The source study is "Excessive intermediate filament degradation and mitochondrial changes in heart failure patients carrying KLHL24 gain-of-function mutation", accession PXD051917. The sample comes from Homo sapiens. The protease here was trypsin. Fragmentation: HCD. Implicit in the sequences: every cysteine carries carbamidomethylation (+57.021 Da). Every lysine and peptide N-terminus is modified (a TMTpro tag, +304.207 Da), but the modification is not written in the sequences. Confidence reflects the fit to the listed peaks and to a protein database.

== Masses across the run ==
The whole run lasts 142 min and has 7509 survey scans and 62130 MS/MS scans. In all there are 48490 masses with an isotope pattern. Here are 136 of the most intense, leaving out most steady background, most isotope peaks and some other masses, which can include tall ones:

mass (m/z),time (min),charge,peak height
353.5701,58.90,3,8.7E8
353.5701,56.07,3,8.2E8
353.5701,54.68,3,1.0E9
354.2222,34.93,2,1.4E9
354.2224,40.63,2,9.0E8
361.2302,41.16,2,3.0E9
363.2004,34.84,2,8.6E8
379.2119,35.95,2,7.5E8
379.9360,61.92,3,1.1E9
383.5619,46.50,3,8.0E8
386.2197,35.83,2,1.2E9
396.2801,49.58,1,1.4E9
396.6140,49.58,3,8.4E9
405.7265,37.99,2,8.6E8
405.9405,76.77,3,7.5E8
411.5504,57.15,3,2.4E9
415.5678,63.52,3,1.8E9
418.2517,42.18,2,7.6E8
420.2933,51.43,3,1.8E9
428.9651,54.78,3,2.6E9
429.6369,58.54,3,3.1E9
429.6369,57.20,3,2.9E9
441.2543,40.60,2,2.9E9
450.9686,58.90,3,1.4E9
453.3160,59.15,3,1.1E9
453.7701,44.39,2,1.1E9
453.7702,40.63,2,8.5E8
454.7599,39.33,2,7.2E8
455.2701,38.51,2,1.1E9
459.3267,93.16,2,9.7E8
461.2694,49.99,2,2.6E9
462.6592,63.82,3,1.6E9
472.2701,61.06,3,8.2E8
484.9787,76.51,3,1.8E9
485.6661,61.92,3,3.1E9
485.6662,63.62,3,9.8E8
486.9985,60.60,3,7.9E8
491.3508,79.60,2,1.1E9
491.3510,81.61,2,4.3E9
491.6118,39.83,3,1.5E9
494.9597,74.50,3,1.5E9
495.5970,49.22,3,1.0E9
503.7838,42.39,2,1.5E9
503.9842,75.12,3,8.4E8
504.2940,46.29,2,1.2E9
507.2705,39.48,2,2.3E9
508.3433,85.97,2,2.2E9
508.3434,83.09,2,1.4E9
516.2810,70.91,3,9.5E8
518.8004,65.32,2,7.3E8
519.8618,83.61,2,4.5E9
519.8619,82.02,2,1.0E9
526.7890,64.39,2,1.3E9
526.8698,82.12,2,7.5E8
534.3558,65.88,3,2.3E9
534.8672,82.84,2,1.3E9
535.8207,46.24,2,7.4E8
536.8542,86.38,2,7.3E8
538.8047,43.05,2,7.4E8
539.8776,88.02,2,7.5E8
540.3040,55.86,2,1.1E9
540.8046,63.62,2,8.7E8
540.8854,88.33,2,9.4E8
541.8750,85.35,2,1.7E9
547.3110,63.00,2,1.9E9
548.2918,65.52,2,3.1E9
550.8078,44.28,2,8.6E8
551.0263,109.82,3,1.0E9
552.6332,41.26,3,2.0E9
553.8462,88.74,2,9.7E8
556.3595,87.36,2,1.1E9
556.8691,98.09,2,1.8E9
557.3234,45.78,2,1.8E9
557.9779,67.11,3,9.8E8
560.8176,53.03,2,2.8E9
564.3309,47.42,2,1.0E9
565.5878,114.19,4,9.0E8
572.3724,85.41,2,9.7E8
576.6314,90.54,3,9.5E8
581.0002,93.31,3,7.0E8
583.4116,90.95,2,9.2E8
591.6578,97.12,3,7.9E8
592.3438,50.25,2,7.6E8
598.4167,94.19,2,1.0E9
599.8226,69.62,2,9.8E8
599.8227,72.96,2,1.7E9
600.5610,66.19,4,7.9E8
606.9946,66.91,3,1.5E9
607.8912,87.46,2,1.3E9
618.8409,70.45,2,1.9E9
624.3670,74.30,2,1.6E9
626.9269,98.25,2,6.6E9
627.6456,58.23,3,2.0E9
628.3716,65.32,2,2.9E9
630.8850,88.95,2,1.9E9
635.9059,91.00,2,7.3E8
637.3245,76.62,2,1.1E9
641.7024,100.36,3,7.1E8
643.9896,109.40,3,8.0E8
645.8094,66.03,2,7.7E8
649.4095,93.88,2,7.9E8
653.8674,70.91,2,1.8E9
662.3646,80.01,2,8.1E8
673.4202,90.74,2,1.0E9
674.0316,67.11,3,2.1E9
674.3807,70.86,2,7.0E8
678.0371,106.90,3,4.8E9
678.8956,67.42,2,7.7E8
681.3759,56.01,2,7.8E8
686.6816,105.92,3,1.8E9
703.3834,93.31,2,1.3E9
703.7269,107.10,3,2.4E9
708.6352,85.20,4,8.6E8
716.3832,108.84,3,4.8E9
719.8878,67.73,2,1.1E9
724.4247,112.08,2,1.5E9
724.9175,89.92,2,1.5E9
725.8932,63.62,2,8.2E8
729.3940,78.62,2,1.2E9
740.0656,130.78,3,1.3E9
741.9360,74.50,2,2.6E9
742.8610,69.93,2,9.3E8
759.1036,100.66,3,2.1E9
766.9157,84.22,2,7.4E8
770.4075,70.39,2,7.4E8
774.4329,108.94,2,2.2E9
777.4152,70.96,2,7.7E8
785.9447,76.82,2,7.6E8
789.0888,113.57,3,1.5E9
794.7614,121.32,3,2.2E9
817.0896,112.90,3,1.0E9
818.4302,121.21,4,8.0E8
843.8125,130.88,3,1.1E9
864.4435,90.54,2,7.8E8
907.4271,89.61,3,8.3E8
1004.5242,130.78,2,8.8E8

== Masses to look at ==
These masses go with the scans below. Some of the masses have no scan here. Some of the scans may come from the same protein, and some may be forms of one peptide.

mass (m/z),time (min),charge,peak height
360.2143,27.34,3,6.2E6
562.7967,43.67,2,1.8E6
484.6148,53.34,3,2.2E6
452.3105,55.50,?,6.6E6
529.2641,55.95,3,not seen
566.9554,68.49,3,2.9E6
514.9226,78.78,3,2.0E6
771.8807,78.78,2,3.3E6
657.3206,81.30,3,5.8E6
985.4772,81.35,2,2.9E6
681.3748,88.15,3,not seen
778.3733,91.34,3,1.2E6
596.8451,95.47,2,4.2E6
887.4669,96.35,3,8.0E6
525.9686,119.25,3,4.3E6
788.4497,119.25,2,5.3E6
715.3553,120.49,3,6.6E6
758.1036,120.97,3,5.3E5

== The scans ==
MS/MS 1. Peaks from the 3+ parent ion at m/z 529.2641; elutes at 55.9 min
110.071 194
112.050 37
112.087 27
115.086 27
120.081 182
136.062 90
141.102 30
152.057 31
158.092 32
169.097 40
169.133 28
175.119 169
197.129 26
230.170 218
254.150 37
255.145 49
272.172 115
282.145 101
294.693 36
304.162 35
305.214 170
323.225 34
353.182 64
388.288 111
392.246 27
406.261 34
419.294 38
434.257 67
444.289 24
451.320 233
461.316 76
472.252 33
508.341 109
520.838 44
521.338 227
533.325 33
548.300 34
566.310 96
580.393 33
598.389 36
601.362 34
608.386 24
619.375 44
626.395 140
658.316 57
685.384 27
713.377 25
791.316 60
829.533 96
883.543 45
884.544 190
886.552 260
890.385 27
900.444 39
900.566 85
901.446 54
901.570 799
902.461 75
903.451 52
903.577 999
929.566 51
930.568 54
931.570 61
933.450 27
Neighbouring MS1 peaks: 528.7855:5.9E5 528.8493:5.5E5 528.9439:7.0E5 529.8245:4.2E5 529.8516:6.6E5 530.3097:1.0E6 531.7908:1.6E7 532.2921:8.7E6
Ions assigned: y1+ (175.119), y2+ (272.172), y4+ (472.252), y6+ (658.316), b1+ (392.246), b3+ (566.310), b4+ (713.377), y1-NH3+ (158.092), y2-NH3+ (255.145), b3-H2O+ (548.300), a4+ (685.384), R-NH3 immonium (112.087), F immonium (120.081), cleaved tag (305.214)
Rank 1: SSSFSQGEAEPR
Match confidence: very likely
Protein: Striated muscle preferentially expressed protein kinase (SPEG, Q15772)

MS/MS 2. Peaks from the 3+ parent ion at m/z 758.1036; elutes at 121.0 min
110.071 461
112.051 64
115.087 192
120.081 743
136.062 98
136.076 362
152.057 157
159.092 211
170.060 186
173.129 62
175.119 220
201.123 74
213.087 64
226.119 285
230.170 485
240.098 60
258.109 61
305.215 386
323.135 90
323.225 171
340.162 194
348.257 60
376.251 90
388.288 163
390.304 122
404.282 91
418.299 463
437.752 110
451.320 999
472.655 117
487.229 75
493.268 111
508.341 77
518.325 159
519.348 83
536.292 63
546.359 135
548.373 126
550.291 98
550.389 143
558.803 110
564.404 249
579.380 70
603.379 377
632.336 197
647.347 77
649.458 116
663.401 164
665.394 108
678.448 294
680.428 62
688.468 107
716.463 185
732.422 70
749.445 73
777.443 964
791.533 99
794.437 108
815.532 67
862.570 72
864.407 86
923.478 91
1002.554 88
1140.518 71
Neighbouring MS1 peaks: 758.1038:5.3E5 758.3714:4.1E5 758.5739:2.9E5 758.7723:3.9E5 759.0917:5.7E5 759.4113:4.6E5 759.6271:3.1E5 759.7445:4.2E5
Ions assigned: y1+ (451.320), y2+ (564.404), y3+ (678.448), y4+ (791.533), y5+ (862.570), b1+ (418.299), b2+ (519.348), b4+ (663.401), b5+ (777.443), b7+ (1002.554), a1+ (390.304), a5+ (749.445), internal-NPQ (340.162), internal-PQNF (487.229), F immonium (120.081), cleaved tag (305.215)
Rank 1: ITSGNPQNFFAINIK
Match confidence: near certain
Protein: Protocadherin Fat 3 (FAT3, Q8TDW7)

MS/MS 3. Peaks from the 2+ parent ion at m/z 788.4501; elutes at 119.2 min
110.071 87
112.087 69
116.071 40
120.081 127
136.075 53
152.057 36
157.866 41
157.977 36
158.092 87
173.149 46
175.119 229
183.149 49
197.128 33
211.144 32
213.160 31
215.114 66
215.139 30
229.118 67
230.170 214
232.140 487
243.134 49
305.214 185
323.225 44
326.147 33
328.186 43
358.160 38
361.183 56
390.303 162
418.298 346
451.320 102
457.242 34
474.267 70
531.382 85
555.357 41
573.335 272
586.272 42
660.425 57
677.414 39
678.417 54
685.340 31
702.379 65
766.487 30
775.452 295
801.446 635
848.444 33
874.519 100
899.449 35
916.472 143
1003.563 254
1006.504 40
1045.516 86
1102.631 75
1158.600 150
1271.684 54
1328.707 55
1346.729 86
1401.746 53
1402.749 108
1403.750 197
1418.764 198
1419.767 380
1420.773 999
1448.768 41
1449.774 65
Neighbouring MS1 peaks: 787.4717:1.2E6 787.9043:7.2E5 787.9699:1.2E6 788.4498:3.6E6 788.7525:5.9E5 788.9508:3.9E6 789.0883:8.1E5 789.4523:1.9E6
Ions assigned: y1+ (175.119), y2+ (232.140), y3+ (361.183), y4+ (474.267), y5+ (573.335), y6+ (702.379), y7+ (801.446), y8+ (916.472), y9+ (1045.516), y10+ (1158.600), b1+ (418.298), b2+ (531.382), b3+ (660.425), b4+ (775.452), b5+ (874.519), b6+ (1003.563), b7+ (1102.631), y1-NH3+ (158.092), y2-NH3+ (215.114), y4-NH3+ (457.242), y8-NH3+ (899.449), a1+ (390.303), internal-VL (213.160), internal-LE-CO (215.139), internal-VE (229.118), internal-LE (243.134), internal-VEV (328.186), internal-LED (358.160), R-NH3 immonium (112.087), cleaved tag (305.214)
Rank 1: LLEDVEVLEGR
Match confidence: near certain
Protein: Striated muscle preferentially expressed protein kinase (SPEG, Q15772)

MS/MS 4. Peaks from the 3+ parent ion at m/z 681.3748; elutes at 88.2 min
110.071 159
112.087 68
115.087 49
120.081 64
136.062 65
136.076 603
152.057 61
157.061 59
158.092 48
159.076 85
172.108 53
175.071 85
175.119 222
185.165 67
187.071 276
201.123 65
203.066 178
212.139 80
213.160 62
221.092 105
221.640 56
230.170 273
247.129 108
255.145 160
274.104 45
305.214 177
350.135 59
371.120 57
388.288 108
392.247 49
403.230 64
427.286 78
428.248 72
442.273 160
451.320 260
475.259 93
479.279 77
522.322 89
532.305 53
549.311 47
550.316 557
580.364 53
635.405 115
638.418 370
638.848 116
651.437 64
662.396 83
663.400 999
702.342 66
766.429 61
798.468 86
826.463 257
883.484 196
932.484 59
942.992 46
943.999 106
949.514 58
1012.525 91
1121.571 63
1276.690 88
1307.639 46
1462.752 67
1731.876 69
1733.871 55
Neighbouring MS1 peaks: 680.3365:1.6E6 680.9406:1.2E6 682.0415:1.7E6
Ions assigned: y1+ (451.320), y2+ (580.364), y4+ (766.429), b5+ (949.514), b5++ (475.259), b8+ (1276.690), b8++ (638.848), b10+ (1462.752), b5-NH3+ (932.484), R-NH3 immonium (112.087), cleaved tag (305.214)
Rank 1: ERVMEIVDADEK
Match confidence: very likely
Protein: FACT complex subunit SPT16 (SUPT16H, Q9Y5B9)

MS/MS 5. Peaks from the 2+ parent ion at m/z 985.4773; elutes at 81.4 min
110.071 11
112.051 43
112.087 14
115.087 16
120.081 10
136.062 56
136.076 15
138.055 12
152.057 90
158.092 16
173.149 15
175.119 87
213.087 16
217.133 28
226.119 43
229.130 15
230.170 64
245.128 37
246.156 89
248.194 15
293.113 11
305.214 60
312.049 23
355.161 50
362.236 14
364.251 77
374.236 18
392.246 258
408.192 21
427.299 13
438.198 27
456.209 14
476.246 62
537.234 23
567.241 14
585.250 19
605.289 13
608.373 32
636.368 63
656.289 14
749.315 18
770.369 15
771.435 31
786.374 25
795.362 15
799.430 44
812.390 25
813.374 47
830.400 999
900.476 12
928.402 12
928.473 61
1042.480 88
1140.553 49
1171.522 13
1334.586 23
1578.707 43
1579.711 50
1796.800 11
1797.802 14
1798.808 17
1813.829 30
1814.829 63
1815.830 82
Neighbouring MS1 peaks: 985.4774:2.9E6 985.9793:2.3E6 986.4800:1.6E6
Ions assigned: y1+ (175.119), y2+ (246.156), y4+ (476.246), y5+ (605.289), y7+ (830.400), y9+ (1042.480), y10+ (1171.522), y11+ (1334.586), y13+ (1578.707), b1+ (392.246), b3+ (636.368), b4+ (799.430), b5+ (928.473), b7+ (1140.553), y1-NH3+ (158.092), y2-NH3+ (229.130), y7-H2O+ (812.390), y7-NH3+ (813.374), y8-NH3+ (928.402), a1+ (364.251), a3+ (608.373), a4+ (771.435), a5+ (900.476), internal-PD (213.087), internal-PF-CO (217.133), internal-PQ (226.119), internal-PF (245.128), internal-YE (293.113), internal-PQE (355.161), internal-PFY (408.192), internal-PDPQ (438.198), internal-PQET (456.209), internal-PFYE (537.234), internal-PDPQE (567.241), internal-PQETE (585.250), internal-PQETEA (656.289), internal-PFYEPD (749.315), R-NH3 immonium (112.087), F immonium (120.081), Y immonium (136.076), cleaved tag (305.214), y13+ isotope (1579.711)
Rank 1: SPFYEPDPQETEAR
Match confidence: near certain
Protein: Striated muscle preferentially expressed protein kinase (SPEG, Q15772)

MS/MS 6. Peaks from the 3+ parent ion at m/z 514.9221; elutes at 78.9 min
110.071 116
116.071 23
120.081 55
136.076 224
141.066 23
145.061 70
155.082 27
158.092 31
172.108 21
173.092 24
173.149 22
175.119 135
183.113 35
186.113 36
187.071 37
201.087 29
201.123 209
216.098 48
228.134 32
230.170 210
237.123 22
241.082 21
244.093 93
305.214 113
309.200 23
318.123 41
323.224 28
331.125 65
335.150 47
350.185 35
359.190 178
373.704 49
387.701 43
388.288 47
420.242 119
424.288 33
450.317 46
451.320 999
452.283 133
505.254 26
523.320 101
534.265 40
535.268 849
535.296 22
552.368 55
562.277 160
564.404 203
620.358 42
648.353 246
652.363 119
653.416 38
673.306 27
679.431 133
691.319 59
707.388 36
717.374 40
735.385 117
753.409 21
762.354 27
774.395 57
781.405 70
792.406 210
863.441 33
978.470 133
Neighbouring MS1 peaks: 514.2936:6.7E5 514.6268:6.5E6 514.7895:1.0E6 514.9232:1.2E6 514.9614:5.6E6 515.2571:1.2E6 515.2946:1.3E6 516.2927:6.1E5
Ions assigned: y1+ (175.119), y2+ (335.150), y4+ (505.254), y5+ (562.277), y6+ (691.319), y7+ (762.354), b1+ (452.283), b2+ (523.320), b3+ (652.363), b4+ (781.405), y1-NH3+ (158.092), y2-NH3+ (318.123), y6-H2O+ (673.306), a1+ (424.288), a4+ (753.409), F immonium (120.081), cleaved tag (305.214)
Rank 1: FAEEAEGGLCR
Match confidence: near certain
Protein: Striated muscle preferentially expressed protein kinase (SPEG, Q15772)

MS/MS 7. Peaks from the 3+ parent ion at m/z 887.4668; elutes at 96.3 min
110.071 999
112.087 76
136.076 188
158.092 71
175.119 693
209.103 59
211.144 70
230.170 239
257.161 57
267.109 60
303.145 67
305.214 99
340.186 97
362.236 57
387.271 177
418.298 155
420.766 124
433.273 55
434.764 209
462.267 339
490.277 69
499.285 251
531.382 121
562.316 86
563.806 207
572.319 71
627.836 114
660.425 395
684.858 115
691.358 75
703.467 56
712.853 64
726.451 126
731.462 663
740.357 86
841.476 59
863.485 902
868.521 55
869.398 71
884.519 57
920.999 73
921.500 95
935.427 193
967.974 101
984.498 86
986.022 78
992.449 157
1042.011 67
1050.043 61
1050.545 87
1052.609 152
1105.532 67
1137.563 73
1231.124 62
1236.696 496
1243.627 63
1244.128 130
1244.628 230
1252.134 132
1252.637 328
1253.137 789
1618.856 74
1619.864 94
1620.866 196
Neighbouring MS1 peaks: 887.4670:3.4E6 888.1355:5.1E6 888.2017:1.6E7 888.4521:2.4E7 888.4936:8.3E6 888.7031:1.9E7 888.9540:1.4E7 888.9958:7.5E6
Ions assigned: y1+ (175.119), y3+ (387.271), y6+ (726.451), y8+ (884.519), y10+ (1052.609), y12+ (1236.696), y16++ (863.485), y17++ (920.999), y19++ (1050.043), b1+ (362.236), b2+ (433.273), b3+ (562.316), b4+ (691.358), b6+ (935.427), b7+ (992.449), b8+ (1105.532), b10++ (712.853), b16++ (967.974), b19++ (1137.563), y1-NH3+ (158.092), y2-NH3+ (257.161), y4-NH3+ (499.285), internal-PLE (340.186), internal-GIYR (490.277), R-NH3 immonium (112.087), Y immonium (136.076), cleaved tag (305.214), y17++ isotope (921.500), y19++ isotope (1050.545)
Rank 1: GAEEEDGIYRPSPAGTPLELVR
Match confidence: near certain
Protein: Striated muscle preferentially expressed protein kinase (SPEG, Q15772)

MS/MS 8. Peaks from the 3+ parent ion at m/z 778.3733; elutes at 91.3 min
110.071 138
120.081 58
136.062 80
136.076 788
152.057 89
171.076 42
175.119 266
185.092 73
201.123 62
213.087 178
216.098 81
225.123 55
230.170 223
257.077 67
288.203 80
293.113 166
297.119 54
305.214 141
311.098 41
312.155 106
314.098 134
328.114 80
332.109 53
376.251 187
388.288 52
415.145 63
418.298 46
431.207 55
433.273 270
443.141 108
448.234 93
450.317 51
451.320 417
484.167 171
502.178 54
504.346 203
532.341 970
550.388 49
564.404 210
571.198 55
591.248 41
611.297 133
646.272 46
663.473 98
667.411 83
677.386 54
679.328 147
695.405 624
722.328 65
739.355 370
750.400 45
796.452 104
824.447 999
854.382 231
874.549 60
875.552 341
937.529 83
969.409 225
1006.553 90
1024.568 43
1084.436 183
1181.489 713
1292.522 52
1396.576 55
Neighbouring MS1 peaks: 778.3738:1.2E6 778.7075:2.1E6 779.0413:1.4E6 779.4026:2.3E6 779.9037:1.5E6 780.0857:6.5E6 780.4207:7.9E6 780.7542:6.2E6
Ions assigned: y1+ (175.119), y2+ (288.203), y3+ (448.234), y4+ (611.297), y5+ (739.355), y6+ (854.382), y7+ (969.409), y8+ (1084.436), y9+ (1181.489), y9++ (591.248), y11+ (1396.576), b1+ (376.251), b2+ (433.273), b3+ (532.341), b4+ (695.405), b5+ (824.447), b6+ (937.529), b7+ (1024.568), y3-NH3+ (431.207), y5-NH3+ (722.328), y10-NH3+ (1292.522), y10-H2O++ (646.272), b7-H2O+ (1006.553), a3+ (504.346), a4+ (667.411), a5+ (796.452), internal-PD-CO (185.092), internal-LS (201.123), internal-PD (213.087), internal-SQ (216.098), internal-YE (293.113), internal-PDD (328.114), internal-PDDD (443.141), internal-PDDDQ (571.198), Y immonium (136.076), cleaved tag (305.214)
Rank 1: AGVYELSQPDDDQYCLR
Match confidence: near certain
Protein: Striated muscle preferentially expressed protein kinase (SPEG, Q15772)

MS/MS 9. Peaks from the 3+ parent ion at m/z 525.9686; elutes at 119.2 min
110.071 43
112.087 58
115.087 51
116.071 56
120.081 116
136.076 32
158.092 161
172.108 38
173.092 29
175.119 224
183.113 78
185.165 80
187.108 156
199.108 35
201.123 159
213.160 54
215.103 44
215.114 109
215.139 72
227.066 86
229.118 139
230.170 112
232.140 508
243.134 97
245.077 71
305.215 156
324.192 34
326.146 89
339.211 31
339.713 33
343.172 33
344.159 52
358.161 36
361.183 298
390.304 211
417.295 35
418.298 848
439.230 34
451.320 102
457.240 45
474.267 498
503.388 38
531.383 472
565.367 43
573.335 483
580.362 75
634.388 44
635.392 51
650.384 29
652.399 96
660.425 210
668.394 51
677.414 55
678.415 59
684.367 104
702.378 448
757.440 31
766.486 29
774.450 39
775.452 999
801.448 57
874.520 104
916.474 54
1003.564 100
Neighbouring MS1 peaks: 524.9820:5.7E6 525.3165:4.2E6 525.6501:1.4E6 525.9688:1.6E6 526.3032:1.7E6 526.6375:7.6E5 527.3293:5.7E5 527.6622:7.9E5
Same neutral mass as scan 3, at another charge and at about the same time. Recurring here: that scan's y1+, y2+, y3+, y4+, y5+, y6+, y7+ and y8+.
Ions assigned: y1+ (175.119), y2+ (232.140), y3+ (361.183), y4+ (474.267), y5+ (573.335), y6+ (702.378), y7+ (801.448), y8+ (916.474), b1+ (418.298), b2+ (531.383), b3+ (660.425), b4+ (775.452), b5+ (874.520), b6+ (1003.564), y1-NH3+ (158.092), y2-NH3+ (215.114), y3-H2O+ (343.172), y3-NH3+ (344.159), y4-NH3+ (457.240), y6-H2O+ (684.367), b4-H2O+ (757.440), a1+ (390.304), a2+ (503.388), internal-VL-CO (185.165), internal-DV-CO (187.108), internal-VE-CO (201.123), internal-VL (213.160), internal-DV (215.103), internal-LE-CO (215.139), internal-ED-H2O (227.066), internal-VE (229.118), internal-LE (243.134), internal-ED (245.077), internal-LED (358.161), R-NH3 immonium (112.087), cleaved tag (305.215)
Rank 1: LLEDVEVLEGR
Match confidence: near certain
Protein: Striated muscle preferentially expressed protein kinase (SPEG, Q15772)

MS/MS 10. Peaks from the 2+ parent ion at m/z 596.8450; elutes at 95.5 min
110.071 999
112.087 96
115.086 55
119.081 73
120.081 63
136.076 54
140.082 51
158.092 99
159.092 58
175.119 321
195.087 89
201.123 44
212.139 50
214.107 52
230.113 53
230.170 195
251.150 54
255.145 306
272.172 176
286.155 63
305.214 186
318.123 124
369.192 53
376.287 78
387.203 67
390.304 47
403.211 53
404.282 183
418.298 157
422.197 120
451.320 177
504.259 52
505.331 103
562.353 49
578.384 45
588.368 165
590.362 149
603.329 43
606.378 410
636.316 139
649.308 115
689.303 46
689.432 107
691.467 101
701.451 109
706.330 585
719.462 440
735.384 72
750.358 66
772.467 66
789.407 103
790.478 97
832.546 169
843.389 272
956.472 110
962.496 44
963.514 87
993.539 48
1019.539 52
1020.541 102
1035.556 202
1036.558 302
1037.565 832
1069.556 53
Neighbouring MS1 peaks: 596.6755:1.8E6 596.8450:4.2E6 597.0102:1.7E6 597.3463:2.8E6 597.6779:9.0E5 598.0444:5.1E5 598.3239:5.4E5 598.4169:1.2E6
Ions assigned: y1+ (175.119), y2+ (272.172), y3+ (403.211), y4+ (504.259), y5+ (603.329), y6+ (789.407), b1+ (404.282), b2+ (590.362), b3+ (689.432), b4+ (790.478), y1-NH3+ (158.092), y2-NH3+ (255.145), b4-H2O+ (772.467), a1+ (376.287), R-NH3 immonium (112.087), W immonium (159.092), cleaved tag (305.214)
Rank 1: VWVTMPR
Match confidence: near certain
Protein: Striated muscle preferentially expressed protein kinase (SPEG, Q15772)

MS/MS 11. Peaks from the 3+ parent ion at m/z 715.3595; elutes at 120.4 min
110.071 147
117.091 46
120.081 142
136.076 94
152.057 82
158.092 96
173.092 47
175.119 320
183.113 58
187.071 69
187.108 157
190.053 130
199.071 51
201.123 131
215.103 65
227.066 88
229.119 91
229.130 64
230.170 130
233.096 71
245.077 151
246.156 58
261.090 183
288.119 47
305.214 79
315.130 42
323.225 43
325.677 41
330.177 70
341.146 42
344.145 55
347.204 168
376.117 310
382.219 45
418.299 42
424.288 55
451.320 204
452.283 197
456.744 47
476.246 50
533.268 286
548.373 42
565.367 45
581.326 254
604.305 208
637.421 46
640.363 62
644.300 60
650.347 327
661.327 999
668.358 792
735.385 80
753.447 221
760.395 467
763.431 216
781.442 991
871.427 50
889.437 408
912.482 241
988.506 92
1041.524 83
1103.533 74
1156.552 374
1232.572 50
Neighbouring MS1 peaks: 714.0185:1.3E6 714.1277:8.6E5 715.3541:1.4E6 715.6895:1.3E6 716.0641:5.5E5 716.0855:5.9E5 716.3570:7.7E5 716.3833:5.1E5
Ions assigned: y1+ (175.119), y2+ (246.156), y3+ (347.204), y4+ (476.246), y5+ (533.268), y6+ (604.305), y7+ (661.327), y8+ (760.395), y9+ (889.437), y10+ (988.506), y11+ (1103.533), y12+ (1232.572), b1+ (452.283), b2+ (581.326), b3+ (668.358), b4+ (781.442), b5+ (912.482), b6+ (1041.524), b7+ (1156.552), y1-NH3+ (158.092), y2-NH3+ (229.130), y3-NH3+ (330.177), y7-NH3+ (644.300), y9-H2O+ (871.427), b3-H2O+ (650.347), b4-H2O+ (763.431), a1+ (424.288), a3+ (640.363), a4+ (753.447), internal-TA (173.092), internal-SI-H2O (183.113), internal-GE (187.071), internal-DV-CO (187.108), internal-SI (201.123), internal-DV (215.103), internal-ED-H2O (227.066), internal-VE (229.119), internal-ME-CO (233.096), internal-ED (245.077), internal-ME (261.090), internal-GET (288.119), internal-GAGE (315.130), internal-EDV (344.145), internal-MED (376.117), F immonium (120.081), cleaved tag (305.214)
Rank 1: FESIMEDVEVGAGETAR
Match confidence: very likely
Protein: Striated muscle preferentially expressed protein kinase (SPEG, Q15772)

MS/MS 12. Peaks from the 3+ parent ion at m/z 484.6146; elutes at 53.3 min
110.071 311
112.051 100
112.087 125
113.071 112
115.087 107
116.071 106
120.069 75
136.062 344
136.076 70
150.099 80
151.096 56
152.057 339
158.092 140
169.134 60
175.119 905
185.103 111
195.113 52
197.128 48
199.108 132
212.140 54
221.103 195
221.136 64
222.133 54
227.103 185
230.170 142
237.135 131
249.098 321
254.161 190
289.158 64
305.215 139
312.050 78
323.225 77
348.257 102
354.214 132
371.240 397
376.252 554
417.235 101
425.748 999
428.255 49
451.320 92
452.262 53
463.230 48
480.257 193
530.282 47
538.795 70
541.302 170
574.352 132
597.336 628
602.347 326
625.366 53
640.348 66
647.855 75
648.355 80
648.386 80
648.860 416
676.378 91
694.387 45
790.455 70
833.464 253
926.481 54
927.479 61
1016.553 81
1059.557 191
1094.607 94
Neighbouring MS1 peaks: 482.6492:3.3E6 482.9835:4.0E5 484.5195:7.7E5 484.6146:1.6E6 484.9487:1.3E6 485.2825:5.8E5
Ions assigned: y1+ (175.119), y3+ (371.240), y5+ (597.336), y7++ (425.748), y9++ (538.795), b1+ (376.252), b3+ (602.347), b5++ (428.255), b7++ (541.302), y1-NH3+ (158.092), y3-NH3+ (354.214), y7-NH3+ (833.464), y7-NH3++ (417.235), y9-NH3+ (1059.557), y9-NH3++ (530.282), a1+ (348.257), a3+ (574.352), internal-PV-CO (169.134), internal-PV (197.128), internal-PE-CO (199.108), internal-PE (227.103), internal-PR (254.161), internal-PEPR (480.257), internal-PRPEPV (676.378), R-NH3 immonium (112.087), cleaved tag (305.215)
Rank 1: APEPRPEPVR
Match confidence: near certain
Protein: Striated muscle preferentially expressed protein kinase (SPEG, Q15772)

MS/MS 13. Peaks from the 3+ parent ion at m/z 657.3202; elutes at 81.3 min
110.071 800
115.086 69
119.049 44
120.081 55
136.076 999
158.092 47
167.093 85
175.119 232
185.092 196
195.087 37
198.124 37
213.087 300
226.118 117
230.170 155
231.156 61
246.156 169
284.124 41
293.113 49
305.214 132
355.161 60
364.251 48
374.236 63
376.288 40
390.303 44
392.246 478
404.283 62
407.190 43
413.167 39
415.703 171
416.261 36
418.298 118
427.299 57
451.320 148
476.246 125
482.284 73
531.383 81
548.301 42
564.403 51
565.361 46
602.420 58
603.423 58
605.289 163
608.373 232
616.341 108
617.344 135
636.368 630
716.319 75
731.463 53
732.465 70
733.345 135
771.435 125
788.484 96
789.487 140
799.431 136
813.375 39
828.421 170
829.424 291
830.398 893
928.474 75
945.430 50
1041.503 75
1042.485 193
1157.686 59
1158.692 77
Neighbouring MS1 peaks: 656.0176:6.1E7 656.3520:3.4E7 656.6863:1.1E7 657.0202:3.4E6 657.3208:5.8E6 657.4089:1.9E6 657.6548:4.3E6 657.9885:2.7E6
The same neutral mass as scan 5, in a different charge state and at about the same time. The peaks in common include that scan's b4+, b5+, y1+, y2+, y4+, y5+, y7+ and y9+.
Ions assigned: y1+ (175.119), y2+ (246.156), y4+ (476.246), y5+ (605.289), y6+ (733.345), y7+ (830.398), y7++ (415.703), y8+ (945.430), y9+ (1042.485), b1+ (392.246), b3+ (636.368), b4+ (799.431), b5+ (928.474), y1-NH3+ (158.092), y6-NH3+ (716.319), y7-NH3+ (813.375), y7-NH3++ (407.190), a1+ (364.251), a3+ (608.373), a4+ (771.435), internal-PD-CO (185.092), internal-PQ-CO (198.124), internal-PD (213.087), internal-PQ (226.118), internal-YE (293.113), internal-PQE (355.161), F immonium (120.081), Y immonium (136.076), cleaved tag (305.214)
Rank 1: SPFYEPDPQETEAR
Match confidence: near certain
Protein: Striated muscle preferentially expressed protein kinase (SPEG, Q15772)

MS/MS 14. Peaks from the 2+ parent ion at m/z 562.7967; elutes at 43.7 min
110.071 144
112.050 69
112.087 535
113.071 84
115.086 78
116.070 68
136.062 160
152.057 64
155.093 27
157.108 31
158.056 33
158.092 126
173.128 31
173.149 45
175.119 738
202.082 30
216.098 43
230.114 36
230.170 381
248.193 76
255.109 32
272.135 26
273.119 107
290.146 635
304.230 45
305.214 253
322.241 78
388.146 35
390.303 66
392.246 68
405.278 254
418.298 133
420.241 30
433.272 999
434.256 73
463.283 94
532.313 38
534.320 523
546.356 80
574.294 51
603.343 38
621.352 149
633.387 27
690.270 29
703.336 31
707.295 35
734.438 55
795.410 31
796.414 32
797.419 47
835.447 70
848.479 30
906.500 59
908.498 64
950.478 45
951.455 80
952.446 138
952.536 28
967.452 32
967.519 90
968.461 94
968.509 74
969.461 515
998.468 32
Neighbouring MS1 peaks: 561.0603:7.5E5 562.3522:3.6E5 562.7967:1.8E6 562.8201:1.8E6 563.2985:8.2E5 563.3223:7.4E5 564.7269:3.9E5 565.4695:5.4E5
Ions assigned: y1+ (175.119), y2+ (290.146), y6+ (707.295), b1+ (418.298), b2+ (546.356), b3+ (633.387), b5+ (835.447), b6+ (950.478), y1-H2O+ (157.108), y1-NH3+ (158.092), y2-H2O+ (272.135), y2-NH3+ (273.119), y3-NH3+ (388.146), y6-NH3+ (690.270), a1+ (390.303), R-NH3 immonium (112.087), cleaved tag (305.214)
Rank 1: IQSSDDR
Match confidence: near certain
Protein: Striated muscle preferentially expressed protein kinase (SPEG, Q15772)

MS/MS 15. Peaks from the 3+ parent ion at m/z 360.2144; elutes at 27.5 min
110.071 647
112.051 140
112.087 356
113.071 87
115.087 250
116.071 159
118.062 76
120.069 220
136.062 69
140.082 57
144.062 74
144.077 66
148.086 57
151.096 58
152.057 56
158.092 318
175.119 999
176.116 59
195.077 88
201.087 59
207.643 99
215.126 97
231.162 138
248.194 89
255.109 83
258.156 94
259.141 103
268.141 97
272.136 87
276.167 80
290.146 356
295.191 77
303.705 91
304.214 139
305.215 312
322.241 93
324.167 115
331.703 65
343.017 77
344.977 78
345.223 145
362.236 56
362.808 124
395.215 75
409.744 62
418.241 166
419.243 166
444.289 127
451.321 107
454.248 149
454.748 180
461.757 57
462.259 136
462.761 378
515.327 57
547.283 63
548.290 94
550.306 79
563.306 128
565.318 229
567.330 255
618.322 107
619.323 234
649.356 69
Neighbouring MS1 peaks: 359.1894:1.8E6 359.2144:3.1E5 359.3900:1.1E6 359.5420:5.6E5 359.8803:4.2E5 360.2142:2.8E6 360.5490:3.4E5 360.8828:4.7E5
Ions assigned: y1+ (175.119), y2+ (276.167), y4+ (418.241), y5+ (547.283), y6+ (618.322), b1++ (231.162), y1-NH3+ (158.092), y2-H2O+ (258.156), y2-NH3+ (259.141), b2-NH3+ (515.327), R-NH3 immonium (112.087), cleaved tag (305.215)
Rank 1: RAEAATR
Match confidence: near certain
Protein: Striated muscle preferentially expressed protein kinase (SPEG, Q15772)

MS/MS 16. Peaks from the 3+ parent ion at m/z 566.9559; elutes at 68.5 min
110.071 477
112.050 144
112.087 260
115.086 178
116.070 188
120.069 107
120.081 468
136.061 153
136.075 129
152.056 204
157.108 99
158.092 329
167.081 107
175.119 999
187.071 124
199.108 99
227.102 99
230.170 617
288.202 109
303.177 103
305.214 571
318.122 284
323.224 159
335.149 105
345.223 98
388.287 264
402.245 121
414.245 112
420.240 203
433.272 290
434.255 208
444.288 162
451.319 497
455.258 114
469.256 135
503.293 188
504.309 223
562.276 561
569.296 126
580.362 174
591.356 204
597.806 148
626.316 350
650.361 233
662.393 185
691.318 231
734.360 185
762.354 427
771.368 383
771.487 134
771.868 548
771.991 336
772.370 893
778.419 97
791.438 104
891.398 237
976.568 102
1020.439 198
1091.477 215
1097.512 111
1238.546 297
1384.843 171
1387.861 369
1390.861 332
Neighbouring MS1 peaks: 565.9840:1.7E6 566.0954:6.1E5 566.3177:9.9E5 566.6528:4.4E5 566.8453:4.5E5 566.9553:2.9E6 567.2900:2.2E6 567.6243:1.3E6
Against scan 6, this peptide measures about 156.10 Da heavier. The peaks in common include that scan's y1+, y2+, y5+, y6+ and y7+.
Ions assigned: y1+ (175.119), y2+ (335.149), y5+ (562.276), y6+ (691.318), y7+ (762.354), y8+ (891.398), y9+ (1020.439), y10+ (1091.477), y11+ (1238.546), b5++ (469.256), b7++ (569.296), b8++ (597.806), b9++ (626.316), y1-H2O+ (157.108), y1-NH3+ (158.092), y2-NH3+ (318.122), b2-NH3+ (591.356), b3-NH3+ (662.393), b4-NH3+ (791.438), R-NH3 immonium (112.087), F immonium (120.081), cleaved tag (305.214)
Rank 1: RFAEEAEGGLCR
Match confidence: near certain
Protein: Striated muscle preferentially expressed protein kinase (SPEG, Q15772)

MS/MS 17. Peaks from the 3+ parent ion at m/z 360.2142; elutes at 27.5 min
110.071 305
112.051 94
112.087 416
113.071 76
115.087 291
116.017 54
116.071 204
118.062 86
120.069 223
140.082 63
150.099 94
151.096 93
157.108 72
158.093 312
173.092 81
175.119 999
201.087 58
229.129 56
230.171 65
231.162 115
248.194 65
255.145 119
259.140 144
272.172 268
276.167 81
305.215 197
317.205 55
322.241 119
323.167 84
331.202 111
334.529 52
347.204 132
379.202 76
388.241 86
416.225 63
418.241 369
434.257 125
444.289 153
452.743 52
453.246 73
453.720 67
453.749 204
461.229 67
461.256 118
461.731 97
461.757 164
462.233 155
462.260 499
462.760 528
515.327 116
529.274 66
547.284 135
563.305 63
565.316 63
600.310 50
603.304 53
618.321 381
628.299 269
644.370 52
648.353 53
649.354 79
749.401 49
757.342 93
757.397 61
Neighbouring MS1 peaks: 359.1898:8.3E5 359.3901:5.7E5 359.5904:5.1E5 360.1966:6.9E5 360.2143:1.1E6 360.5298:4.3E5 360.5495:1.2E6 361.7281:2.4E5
The same precursor as scan 15 and at about the same time. The peaks in common include that scan's b1++, y1+, y2+, y4+, y5+ and y6+.
Ions assigned: y1+ (175.119), y2+ (276.167), y3+ (347.204), y4+ (418.241), y5+ (547.284), y6+ (618.321), b1++ (231.162), b3++ (331.202), y1-H2O+ (157.108), y1-NH3+ (158.093), y2-NH3+ (259.140), y5-H2O+ (529.274), y6-H2O+ (600.310), b2-NH3+ (515.327), b3-NH3+ (644.370), R-NH3 immonium (112.087), cleaved tag (305.215)
Rank 1: RAEAATR
Match confidence: near certain
Protein: Striated muscle preferentially expressed protein kinase (SPEG, Q15772)

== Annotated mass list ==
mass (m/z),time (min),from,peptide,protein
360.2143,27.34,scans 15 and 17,RAEAATR,SPEG
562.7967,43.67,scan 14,IQSSDDR,SPEG
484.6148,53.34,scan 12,APEPRPEPVR,SPEG
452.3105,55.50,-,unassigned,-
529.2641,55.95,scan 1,SSSFSQGEAEPR,SPEG
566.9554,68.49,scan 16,RFAEEAEGGLCR,SPEG
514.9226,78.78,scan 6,FAEEAEGGLCR,SPEG
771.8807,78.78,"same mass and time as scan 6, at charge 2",FAEEAEGGLCR,SPEG
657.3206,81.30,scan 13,SPFYEPDPQETEAR,SPEG
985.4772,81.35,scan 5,SPFYEPDPQETEAR,SPEG
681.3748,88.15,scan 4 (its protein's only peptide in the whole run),ERVMEIVDADEK,SUPT16H (rests on one peptide)
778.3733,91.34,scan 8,AGVYELSQPDDDQYCLR,SPEG
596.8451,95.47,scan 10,VWVTMPR,SPEG
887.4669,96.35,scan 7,GAEEEDGIYRPSPAGTPLELVR,SPEG
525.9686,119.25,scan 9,LLEDVEVLEGR,SPEG
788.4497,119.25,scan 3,LLEDVEVLEGR,SPEG
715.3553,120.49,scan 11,FESIMEDVEVGAGETAR,SPEG
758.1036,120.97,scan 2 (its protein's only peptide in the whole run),ITSGNPQNFFAINIK,FAT3 (rests on one peptide)

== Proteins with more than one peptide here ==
- Scans 1, 3, 5, 6, 7, 8, 9, 10, 11, 12, 13, 14, 15, 16 and 17: 12 peptides of Striated muscle preferentially expressed protein kinase (SPEG, Q15772). These scans cover residues 915-926, 1069-1079, 1228-1234, 1434-1450, 1487-1503, 1904-1910, 2128-2139, 2215-2224, 2365-2386, 3159-3172 and 3249-3255 of its 3267 residues.